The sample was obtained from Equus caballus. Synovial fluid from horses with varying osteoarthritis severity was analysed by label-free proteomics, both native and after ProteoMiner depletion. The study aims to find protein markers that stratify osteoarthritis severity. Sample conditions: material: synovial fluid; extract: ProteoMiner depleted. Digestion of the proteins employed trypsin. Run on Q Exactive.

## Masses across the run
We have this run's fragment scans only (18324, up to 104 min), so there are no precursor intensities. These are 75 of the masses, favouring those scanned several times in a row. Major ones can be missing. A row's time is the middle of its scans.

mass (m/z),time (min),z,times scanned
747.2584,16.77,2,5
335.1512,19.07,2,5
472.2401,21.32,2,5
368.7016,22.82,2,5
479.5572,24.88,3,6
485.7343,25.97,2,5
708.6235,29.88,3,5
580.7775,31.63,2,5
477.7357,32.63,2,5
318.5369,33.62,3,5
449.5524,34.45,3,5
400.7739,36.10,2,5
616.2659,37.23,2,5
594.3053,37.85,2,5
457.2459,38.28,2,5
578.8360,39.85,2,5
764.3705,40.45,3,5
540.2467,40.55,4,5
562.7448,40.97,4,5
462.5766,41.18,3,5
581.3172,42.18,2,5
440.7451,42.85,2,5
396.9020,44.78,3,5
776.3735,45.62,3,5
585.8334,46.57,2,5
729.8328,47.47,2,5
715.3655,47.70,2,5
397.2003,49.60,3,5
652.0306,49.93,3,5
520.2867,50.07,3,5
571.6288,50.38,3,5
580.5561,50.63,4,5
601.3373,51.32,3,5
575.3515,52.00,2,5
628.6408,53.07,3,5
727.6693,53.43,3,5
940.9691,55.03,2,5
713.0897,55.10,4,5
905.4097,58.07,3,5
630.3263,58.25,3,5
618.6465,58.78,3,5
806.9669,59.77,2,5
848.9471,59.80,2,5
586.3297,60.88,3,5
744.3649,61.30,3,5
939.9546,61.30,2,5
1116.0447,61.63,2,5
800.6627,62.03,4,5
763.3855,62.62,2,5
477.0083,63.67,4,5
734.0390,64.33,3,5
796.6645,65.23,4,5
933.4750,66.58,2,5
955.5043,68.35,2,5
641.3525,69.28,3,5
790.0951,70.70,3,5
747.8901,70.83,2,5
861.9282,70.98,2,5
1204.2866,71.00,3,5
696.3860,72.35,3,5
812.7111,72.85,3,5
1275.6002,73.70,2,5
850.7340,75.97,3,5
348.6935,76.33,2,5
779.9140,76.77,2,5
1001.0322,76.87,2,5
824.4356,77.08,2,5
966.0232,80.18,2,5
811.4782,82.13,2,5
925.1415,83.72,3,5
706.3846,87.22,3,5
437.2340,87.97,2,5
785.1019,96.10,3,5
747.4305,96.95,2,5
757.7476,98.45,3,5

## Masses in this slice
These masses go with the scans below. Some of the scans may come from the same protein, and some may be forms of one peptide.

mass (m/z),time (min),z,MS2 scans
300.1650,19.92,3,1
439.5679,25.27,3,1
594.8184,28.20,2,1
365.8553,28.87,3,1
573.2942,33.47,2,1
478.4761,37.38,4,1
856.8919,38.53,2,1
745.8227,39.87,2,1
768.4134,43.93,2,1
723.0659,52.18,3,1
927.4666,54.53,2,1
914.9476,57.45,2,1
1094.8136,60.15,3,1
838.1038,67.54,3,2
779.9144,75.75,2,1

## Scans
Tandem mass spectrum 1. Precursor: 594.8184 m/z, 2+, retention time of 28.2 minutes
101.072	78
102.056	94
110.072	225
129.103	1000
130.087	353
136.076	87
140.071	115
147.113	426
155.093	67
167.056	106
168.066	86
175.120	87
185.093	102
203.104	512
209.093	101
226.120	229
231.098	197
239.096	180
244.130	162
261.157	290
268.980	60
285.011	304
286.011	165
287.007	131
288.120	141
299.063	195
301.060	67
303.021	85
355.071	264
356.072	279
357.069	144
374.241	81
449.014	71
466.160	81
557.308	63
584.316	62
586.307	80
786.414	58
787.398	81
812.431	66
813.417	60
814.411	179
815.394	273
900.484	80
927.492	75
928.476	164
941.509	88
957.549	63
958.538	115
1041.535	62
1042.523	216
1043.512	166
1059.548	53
Matched peaks:
| m/z | ion |
|---|---|
| 147.113 | y1 +K |
| 261.157 | y2 +N |
| 374.241 | y3 +I |
| 244.130 | b2 +KD |
| 815.394 | b7 |
| 928.476 | b8 +I |
| 1042.523 | b9 +N |
| 129.103 | y1-18 |
| 130.087 | y1-17 |
| 927.492 | y8-18 |
| 1043.512 | y9-17 |
| 226.120 | b2-18 |
| 787.398 | a7 |
| 900.484 | a8 |
| 586.307 | prec-17^2 |
| 101.072 | immonium Q |
| 102.056 | immonium E |
Candidates:
#1 KDN[Deamidated]KQEAINK	25%
#2 KDNKQ[Deamidated]EAINK	25%
These differ only in where the modification sits.

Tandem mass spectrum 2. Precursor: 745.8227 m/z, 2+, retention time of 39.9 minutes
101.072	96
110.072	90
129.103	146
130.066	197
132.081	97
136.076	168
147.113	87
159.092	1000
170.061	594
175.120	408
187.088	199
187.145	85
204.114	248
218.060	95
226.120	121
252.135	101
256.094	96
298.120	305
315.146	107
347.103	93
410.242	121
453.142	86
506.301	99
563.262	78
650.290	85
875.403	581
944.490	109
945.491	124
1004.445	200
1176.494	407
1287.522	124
Matched peaks:
| m/z | ion |
|---|---|
| 175.120 | y1 +R |
| 563.262 | y4 +SWD |
| 650.290 | y5 +S |
| 875.403 | y7 +PQ |
| 1004.445 | y8 +E |
| 1176.494 | y10 +GD |
| 315.146 | b2 +WQ |
| 1287.522 | y11-17 |
| 298.120 | b2-17 |
| 226.120 | PQ internal |
| 101.072 | immonium Q |
| 159.092 | immonium W |
Candidates:
#1 WQGDEPQSSWDR	99%

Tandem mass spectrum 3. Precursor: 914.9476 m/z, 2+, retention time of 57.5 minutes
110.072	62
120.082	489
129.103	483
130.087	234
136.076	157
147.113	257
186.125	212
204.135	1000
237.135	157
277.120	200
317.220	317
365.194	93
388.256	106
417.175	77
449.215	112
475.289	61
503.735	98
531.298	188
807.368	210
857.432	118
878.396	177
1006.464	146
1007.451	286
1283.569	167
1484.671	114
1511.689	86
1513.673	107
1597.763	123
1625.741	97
Matched peaks:
| m/z | ion |
|---|---|
| 147.113 | y1 +K |
| 204.135 | y2 +G |
| 317.220 | y3 +L |
| 388.256 | y4 +A |
| 475.289 | y5 +S |
| 857.432 | y16^2 |
| 807.368 | b7 |
| 878.396 | b8 +A |
| 1007.451 | b9 +Q[Deamidated] |
| 1283.569 | b11 +FE |
| 1625.741 | b15 |
| 129.103 | y1-18 |
| 130.087 | y1-17 |
| 186.125 | y2-18 |
| 1597.763 | a15 |
| 277.120 | Q[Deamidated]F internal |
| 449.215 | REY internal |
| 120.082 | immonium F |
| 136.076 | immonium Y |
Candidates:
#1 DSGREYVAQ[Deamidated]FEASALGK	80%

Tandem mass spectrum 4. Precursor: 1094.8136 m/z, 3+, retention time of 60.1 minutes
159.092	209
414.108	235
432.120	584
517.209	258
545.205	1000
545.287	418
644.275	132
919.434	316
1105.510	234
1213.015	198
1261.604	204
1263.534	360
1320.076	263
Matched peaks:
| m/z | ion |
|---|---|
| 545.287 | y4 |
| 919.434 | y8 |
| 1105.510 | y9 +W |
| 1261.604 | y11 +GV |
| 1213.015 | y21^2 |
| 1263.534 | y22^2 +T |
| 1320.076 | y23^2 +L |
| 432.120 | b4 |
| 545.205 | b5 +L |
| 644.275 | b6 +V |
| 414.108 | b4-18 |
| 517.209 | a5 |
| 159.092 | immonium W |
Candidates:
#1 C[Carbamidomethyl]SSN[Ammonia-loss]LVLTGSSEREC[Carbamidomethyl]QDDGVWSGTEPIC[Carbamidomethyl]R	40%

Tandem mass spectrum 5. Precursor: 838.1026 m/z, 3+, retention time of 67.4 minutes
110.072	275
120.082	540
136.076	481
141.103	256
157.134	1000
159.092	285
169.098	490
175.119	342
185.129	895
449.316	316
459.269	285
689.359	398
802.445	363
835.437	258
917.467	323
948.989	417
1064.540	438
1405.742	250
Matched peaks:
| m/z | ion |
|---|---|
| 175.119 | y1 +R |
| 459.269 | y4 +GNL |
| 689.359 | y6 +TE |
| 802.445 | y7 +I |
| 917.467 | y8 +D |
| 1064.540 | y9 +F |
| 1405.742 | y12 +DII |
| 185.129 | b2 +AI |
| 157.134 | a2 |
| 141.103 | PA-28 internal |
| 169.098 | PA internal |
| 110.072 | immonium H |
| 120.082 | immonium F |
| 136.076 | immonium Y |
Candidates:
#1 AITPAYPANHADIIFDITEGNLR	90%

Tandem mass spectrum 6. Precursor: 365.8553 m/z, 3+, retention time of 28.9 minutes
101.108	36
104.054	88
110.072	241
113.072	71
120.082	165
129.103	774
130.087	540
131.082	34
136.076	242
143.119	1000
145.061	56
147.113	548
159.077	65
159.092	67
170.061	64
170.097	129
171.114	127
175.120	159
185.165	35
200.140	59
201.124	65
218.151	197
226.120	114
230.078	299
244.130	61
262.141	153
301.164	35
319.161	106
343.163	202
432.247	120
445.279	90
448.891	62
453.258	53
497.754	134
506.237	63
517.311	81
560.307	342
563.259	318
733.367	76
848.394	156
Matched peaks:
| m/z | ion |
|---|---|
| 147.113 | y1 +K |
| 262.141 | y2 +D |
| 319.161 | y3 +G |
| 432.247 | y4 +L |
| 497.754 | y9^2 |
| 159.077 | b2 +TG |
| 129.103 | y1-18 |
| 130.087 | y1-17 |
| 244.130 | y2-18 |
| 131.082 | a2 |
| 301.164 | GSR internal |
| 506.237 | SRFD internal |
| 101.108 | immonium K |
| 120.082 | immonium F |
Candidates:
#1 TGSRFDLGDK	99%

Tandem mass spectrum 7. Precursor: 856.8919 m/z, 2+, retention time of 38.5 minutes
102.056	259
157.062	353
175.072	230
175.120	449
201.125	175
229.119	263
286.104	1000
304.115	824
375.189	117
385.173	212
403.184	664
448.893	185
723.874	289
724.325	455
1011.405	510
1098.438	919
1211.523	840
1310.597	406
Matched peaks:
| m/z | ion |
|---|---|
| 175.120 | y1 +R |
| 724.325 | y5 |
| 1011.405 | y8 +GDD |
| 1098.438 | y9 +S |
| 1211.523 | y10 +L |
| 1310.597 | y11 +V |
| 175.072 | b2 +SS |
| 304.115 | b3 +E |
| 403.184 | b4 +V |
| 157.062 | b2-18 |
| 286.104 | b3-18 |
| 385.173 | b4-18 |
| 375.189 | a4 |
| 201.125 | LS internal |
| 229.119 | EV internal |
| 102.056 | immonium E |
Candidates:
#1 SSEVVLSGDDEEYQR	99%

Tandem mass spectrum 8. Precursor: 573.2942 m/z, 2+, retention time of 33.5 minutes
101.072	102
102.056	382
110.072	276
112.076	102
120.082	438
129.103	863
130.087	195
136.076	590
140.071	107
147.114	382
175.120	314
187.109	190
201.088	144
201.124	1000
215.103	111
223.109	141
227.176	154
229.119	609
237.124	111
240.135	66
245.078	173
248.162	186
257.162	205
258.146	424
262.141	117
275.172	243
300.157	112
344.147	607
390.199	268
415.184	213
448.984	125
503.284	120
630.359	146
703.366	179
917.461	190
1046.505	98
Matched peaks:
| m/z | ion |
|---|---|
| 147.114 | y1 +K |
| 275.172 | y2 +Q |
| 390.199 | y3 +D |
| 503.284 | y4 +L |
| 703.366 | y6 +EA |
| 917.461 | y8 +DV |
| 1046.505 | y9 +E |
| 229.119 | b2 +VE |
| 344.147 | b3 +D |
| 129.103 | y1-18 |
| 130.087 | y1-17 |
| 257.162 | y2-18 |
| 258.146 | y2-17 |
| 201.124 | a2 |
| 187.109 | DV-28 internal |
| 201.088 | EA internal |
| 215.103 | DV internal |
| 245.078 | ED internal |
| 300.157 | VEA internal |
| 415.184 | DVEA internal |
| 101.072 | immonium Q |
| 102.056 | immonium E |
Candidates:
#1 VEDVEALDQK	99%

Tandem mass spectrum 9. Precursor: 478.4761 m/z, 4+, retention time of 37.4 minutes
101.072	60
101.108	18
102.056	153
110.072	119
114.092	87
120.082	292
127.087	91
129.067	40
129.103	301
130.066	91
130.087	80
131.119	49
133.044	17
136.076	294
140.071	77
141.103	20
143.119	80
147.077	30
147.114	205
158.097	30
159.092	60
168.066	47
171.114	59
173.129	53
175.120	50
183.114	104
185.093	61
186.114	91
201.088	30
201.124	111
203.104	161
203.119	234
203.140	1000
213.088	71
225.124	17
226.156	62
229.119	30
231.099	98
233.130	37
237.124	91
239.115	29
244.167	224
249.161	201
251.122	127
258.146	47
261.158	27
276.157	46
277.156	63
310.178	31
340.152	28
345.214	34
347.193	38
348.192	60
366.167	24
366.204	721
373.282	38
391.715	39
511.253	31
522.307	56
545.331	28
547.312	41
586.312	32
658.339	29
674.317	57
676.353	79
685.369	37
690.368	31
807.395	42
Matched peaks:
| m/z | ion |
|---|---|
| 147.114 | y1 +K |
| 244.167 | y2 +P |
| 345.214 | y3 +T |
| 545.331 | y5 +SL |
| 231.099 | b2 +TE |
| 129.103 | y1-18 |
| 130.087 | y1-17 |
| 226.156 | y2-18 |
| 213.088 | b2-18 |
| 203.104 | a2 |
| 101.108 | immonium K |
| 102.056 | immonium E |
| 110.072 | immonium H |
| 133.044 | immonium C(cam) |
| 159.092 | immonium W |
Candidates:
#1 TEEVEC[Carbamidomethyl]HTHGWSLTPK	90%

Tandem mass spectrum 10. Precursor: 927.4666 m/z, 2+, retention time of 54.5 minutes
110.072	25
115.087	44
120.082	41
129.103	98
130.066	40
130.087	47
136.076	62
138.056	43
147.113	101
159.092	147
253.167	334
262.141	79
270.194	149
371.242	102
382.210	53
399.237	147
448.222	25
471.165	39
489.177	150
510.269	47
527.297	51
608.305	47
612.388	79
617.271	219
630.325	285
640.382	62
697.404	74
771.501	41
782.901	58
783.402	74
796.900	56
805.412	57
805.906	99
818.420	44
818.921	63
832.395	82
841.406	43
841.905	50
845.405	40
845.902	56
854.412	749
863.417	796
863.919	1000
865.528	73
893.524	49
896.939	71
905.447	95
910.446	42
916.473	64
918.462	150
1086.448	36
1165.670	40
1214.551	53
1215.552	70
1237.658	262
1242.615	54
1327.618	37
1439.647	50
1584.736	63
Matched peaks: no assignments
Candidates: none found

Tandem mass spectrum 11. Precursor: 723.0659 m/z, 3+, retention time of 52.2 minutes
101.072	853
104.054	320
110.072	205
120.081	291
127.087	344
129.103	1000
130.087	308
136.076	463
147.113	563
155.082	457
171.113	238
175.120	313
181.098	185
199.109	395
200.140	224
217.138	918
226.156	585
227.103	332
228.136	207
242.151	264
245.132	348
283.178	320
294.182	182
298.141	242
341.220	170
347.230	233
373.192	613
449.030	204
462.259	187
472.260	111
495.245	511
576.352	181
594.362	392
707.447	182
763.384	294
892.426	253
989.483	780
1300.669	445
Matched peaks:
| m/z | ion |
|---|---|
| 147.113 | y1 +K |
| 347.230 | y3 +TV |
| 462.259 | y4 +D |
| 763.384 | y7 +ATE |
| 892.426 | y8 +E |
| 989.483 | y9 +P |
| 495.245 | y9^2 |
| 1300.669 | y12 +PTL |
| 245.132 | b2 +ML |
| 373.192 | b3 +Q |
| 472.260 | b4 +V |
| 129.103 | y1-18 |
| 130.087 | y1-17 |
| 217.138 | a2 |
| 127.087 | GP-28 internal |
| 155.082 | GP internal |
| 171.113 | LG internal |
| 181.098 | PT-18 internal |
| 199.109 | PT internal |
| 200.140 | QV-28 internal |
| 226.156 | PK internal |
| 227.103 | PE internal |
| 228.136 | QV internal |
| 242.151 | LQ internal |
| 283.178 | GPK internal |
| 298.141 | PEA internal |
| 341.220 | LQV internal |
| 101.072 | immonium Q |
| 104.054 | immonium M |
Candidates:
#1 MLQVLGPKPTLPEATEDTVK	99%

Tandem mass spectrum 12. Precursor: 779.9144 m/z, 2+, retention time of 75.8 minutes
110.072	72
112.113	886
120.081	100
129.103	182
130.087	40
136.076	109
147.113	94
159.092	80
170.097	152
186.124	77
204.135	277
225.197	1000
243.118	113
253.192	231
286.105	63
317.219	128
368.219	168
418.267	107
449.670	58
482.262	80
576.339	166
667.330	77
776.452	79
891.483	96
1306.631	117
Matched peaks:
| m/z | ion |
|---|---|
| 147.113 | y1 +K |
| 204.135 | y2 +G |
| 317.219 | y3 +L |
| 418.267 | y4 +T |
| 576.339 | y6 +GT |
| 776.452 | y8 +SL |
| 891.483 | y9 +D |
| 1306.631 | y12 +DNW |
| 253.192 | b2 +[Delta:H(2)C(2)]-LL |
| 368.219 | b3 +D |
| 482.262 | b4 +N |
| 129.103 | y1-18 |
| 130.087 | y1-17 |
| 186.124 | y2-18 |
| 112.113 | a1 |
| 225.197 | a2 |
| 159.092 | immonium W |
Candidates:
#1 [Delta:H(2)C(2)]-LLDNWDSLGTTLGK	85%

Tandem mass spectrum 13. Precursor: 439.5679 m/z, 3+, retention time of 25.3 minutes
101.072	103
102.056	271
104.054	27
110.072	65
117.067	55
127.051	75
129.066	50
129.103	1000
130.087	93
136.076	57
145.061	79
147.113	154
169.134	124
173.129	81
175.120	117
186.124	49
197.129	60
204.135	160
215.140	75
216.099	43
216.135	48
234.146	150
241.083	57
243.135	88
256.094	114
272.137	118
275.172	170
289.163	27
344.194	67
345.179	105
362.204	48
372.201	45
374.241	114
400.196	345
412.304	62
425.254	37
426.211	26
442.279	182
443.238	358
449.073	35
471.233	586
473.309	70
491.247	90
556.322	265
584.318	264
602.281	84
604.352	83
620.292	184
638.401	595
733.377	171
Matched peaks:
| m/z | ion |
|---|---|
| 147.113 | y1 +K |
| 234.146 | y2 +S |
| 362.204 | y3 +Q |
| 491.247 | y4 +E |
| 620.292 | y5 +E |
| 733.377 | y6 +L |
| 272.137 | b2 +RD |
| 400.196 | b3 +Q |
| 471.233 | b4 +A |
| 584.318 | b5 +L |
| 129.103 | y1-18 |
| 130.087 | y1-17 |
| 216.135 | y2-18 |
| 344.194 | y3-18 |
| 345.179 | y3-17 |
| 602.281 | y5-18 |
| 372.201 | a3 |
| 443.238 | a4 |
| 556.322 | a5 |
| 101.072 | immonium Q |
| 102.056 | immonium E |
Candidates:
#1 RDQALLEEQSK	99%
Likely co-fragmented peptide: GSEMVVAGK, 2+, precursor 439.23. Ions: b2 145.061, y2 204.135, y3 275.172, y4 374.241, y5 473.309, y6 604.352

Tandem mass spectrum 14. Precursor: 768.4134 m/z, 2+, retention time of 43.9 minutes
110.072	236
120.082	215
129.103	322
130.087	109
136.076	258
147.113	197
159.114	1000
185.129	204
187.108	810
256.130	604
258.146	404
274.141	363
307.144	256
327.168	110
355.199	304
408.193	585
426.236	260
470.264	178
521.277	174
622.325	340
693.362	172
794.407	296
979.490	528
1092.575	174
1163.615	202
Matched peaks:
| m/z | ion |
|---|---|
| 147.113 | y1 +K |
| 307.144 | y2 +C[Carbamidomethyl] |
| 408.193 | y3 +T |
| 521.277 | y4 +I |
| 622.325 | y5 +T |
| 693.362 | y6 +A |
| 794.407 | y7 +T |
| 979.490 | y9 +GQ |
| 1092.575 | y10 +L |
| 1163.615 | y11 +A |
| 187.108 | b2 +SV |
| 274.141 | b3 +S |
| 129.103 | y1-18 |
| 130.087 | y1-17 |
| 256.130 | b3-18 |
| 355.199 | b4-18 |
| 426.236 | b5-18 |
| 159.114 | a2 |
| 185.129 | AL internal |
| 258.146 | SVA internal |
Candidates:
#1 SVSVALGQTATITC[Carbamidomethyl]K	99%

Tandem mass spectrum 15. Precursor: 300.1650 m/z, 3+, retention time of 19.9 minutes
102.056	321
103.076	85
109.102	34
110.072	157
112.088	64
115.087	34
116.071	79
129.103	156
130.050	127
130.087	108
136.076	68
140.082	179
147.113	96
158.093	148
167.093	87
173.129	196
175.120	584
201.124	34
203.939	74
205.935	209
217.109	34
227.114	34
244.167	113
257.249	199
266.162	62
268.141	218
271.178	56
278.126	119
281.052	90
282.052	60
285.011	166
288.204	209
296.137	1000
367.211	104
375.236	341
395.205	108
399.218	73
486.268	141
Matched peaks:
| m/z | ion |
|---|---|
| 175.120 | y1 +R |
| 288.204 | y2 +L |
| 375.236 | y3 +S |
| 399.218 | y6^2 +H[Carbamidomethyl]VE |
| 296.137 | b2 +TH[Carbamidomethyl] |
| 395.205 | b3 +V |
| 158.093 | y1-17 |
| 271.178 | y2-17 |
| 486.268 | y4-18 |
| 278.126 | b2-18 |
| 268.141 | a2 |
| 367.211 | a3 |
| 173.129 | SL-28 internal |
| 201.124 | SL internal |
| 102.056 | immonium E |
| 110.072 | immonium H |
| 112.088 | immonium R-17 |
Candidates:
#1 TH[Carbamidomethyl]VESLR	55%
#2 [Carbamidomethyl]-THVESLR	35%
These differ only in where the modification sits.

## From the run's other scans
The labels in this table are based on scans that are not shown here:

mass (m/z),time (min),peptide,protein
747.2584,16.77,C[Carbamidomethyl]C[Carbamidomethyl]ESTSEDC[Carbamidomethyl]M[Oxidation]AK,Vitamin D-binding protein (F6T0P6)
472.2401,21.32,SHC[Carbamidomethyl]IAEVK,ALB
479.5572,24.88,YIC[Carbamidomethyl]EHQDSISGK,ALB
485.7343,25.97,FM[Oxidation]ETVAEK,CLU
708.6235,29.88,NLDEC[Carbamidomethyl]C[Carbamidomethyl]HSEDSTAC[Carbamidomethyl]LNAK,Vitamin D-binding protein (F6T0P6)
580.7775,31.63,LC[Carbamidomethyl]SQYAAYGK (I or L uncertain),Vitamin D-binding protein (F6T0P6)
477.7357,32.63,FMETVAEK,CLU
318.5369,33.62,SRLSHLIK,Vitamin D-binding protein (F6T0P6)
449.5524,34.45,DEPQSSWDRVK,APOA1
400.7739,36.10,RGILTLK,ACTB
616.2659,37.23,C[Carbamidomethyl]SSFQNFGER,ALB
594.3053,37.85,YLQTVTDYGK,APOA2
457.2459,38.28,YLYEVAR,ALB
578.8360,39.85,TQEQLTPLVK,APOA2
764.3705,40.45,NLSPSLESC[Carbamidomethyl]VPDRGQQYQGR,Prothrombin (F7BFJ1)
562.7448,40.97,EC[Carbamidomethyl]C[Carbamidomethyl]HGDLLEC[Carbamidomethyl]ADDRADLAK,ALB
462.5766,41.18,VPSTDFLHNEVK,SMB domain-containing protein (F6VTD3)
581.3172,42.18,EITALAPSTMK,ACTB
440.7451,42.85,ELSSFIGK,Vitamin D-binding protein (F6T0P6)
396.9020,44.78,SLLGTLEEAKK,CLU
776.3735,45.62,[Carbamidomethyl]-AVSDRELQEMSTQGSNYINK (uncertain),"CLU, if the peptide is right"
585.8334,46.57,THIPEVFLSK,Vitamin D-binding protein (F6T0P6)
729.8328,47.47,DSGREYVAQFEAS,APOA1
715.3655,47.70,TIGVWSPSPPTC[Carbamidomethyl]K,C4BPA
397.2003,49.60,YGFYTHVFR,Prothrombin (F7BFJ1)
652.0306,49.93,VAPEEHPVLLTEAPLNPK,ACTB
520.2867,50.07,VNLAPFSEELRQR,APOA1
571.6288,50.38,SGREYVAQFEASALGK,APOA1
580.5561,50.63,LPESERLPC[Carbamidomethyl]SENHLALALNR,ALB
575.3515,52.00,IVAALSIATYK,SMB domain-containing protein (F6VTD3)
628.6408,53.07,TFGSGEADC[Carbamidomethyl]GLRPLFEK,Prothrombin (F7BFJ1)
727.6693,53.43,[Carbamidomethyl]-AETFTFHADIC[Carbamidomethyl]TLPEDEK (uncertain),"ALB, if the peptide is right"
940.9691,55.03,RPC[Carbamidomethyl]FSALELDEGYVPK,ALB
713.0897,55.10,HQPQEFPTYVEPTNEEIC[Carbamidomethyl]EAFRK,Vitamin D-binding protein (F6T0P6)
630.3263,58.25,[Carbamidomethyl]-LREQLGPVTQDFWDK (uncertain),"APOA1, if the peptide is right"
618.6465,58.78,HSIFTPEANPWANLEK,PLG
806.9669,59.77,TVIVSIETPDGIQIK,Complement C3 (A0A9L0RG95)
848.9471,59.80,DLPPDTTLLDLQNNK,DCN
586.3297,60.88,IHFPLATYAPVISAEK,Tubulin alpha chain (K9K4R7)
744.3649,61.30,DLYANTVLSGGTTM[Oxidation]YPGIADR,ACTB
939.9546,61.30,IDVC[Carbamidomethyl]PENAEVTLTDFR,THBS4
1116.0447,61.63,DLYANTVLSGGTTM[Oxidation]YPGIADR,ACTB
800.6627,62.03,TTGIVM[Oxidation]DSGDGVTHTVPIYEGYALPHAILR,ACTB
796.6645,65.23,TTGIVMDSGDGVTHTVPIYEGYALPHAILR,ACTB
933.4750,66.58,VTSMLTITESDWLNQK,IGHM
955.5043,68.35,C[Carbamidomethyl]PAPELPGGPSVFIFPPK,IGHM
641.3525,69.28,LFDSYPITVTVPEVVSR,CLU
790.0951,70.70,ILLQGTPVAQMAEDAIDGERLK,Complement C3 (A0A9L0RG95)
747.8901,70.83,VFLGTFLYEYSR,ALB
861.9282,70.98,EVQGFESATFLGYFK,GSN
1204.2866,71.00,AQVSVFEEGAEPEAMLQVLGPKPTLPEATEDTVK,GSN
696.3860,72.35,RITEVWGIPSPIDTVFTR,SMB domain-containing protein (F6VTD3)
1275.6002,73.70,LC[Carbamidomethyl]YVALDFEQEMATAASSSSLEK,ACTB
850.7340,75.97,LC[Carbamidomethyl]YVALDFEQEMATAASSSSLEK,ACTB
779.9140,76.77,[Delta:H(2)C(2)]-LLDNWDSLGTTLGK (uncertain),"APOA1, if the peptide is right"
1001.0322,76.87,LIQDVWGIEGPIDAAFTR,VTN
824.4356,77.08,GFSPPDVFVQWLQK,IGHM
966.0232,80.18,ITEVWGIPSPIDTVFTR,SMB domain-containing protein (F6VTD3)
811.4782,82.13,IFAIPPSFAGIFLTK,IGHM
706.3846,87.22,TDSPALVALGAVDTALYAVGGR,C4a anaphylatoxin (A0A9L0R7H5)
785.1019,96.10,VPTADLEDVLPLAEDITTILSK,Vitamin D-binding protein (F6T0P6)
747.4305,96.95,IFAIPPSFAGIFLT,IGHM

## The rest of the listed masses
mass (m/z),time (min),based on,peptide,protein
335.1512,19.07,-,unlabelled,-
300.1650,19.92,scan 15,TH[Carbamidomethyl]VESLR (site uncertain),APOA1
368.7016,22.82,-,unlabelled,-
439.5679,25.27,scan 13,RDQALLEEQSK,ACTN4
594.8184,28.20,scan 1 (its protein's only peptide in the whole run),KDN[Deamidated]KQEAINK (only a guess),"Beta-defensin (A0A3Q2HBB8), if the peptide is right (rests on one peptide)"
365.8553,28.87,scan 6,TGSRFDLGDK,C3/C5 convertase (A0A3Q2HC43)
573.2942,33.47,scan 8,VEDVEALDQK,PYGB
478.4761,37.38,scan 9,TEEVEC[Carbamidomethyl]HTHGWSLTPK,F13B
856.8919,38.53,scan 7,SSEVVLSGDDEEYQR,AHNAK
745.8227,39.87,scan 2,WQGDEPQSSWDR,APOA1
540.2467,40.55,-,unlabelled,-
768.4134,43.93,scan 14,SVSVALGQTATITC[Carbamidomethyl]K,a variant or close relative of IGL
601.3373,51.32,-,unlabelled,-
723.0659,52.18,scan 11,MLQVLGPKPTLPEATEDTVK,GSN
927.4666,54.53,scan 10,unlabelled,-
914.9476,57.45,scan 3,DSGREYVAQ[Deamidated]FEASALGK (uncertain),"APOA1, if the peptide is right"
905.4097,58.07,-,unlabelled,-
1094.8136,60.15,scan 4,C[Carbamidomethyl]SSN[Ammonia-loss]LVLTGSSEREC[Carbamidomethyl]QDDGVWSGTEPIC[Carbamidomethyl]R (only a guess),"C3/C5 convertase (A0A3Q2HC43), if the peptide is right"
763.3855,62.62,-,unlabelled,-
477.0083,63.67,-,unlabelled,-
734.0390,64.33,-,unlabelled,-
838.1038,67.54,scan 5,AITPAYPANHADIIFDITEGNLR,FBLN1
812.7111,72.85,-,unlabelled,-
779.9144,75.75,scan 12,[Delta:H(2)C(2)]-LLDNWDSLGTTLGK,APOA1
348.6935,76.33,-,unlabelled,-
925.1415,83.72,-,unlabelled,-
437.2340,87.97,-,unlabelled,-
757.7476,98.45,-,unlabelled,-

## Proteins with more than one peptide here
- Scans 2, 12 and 15: 3 peptides of Apolipoprotein A-I (APOA1, A0A9L0RR06). These scans cover residues 22-33, 69-82 and 162-168 of its 251 residues. Scan 3 may belong here too.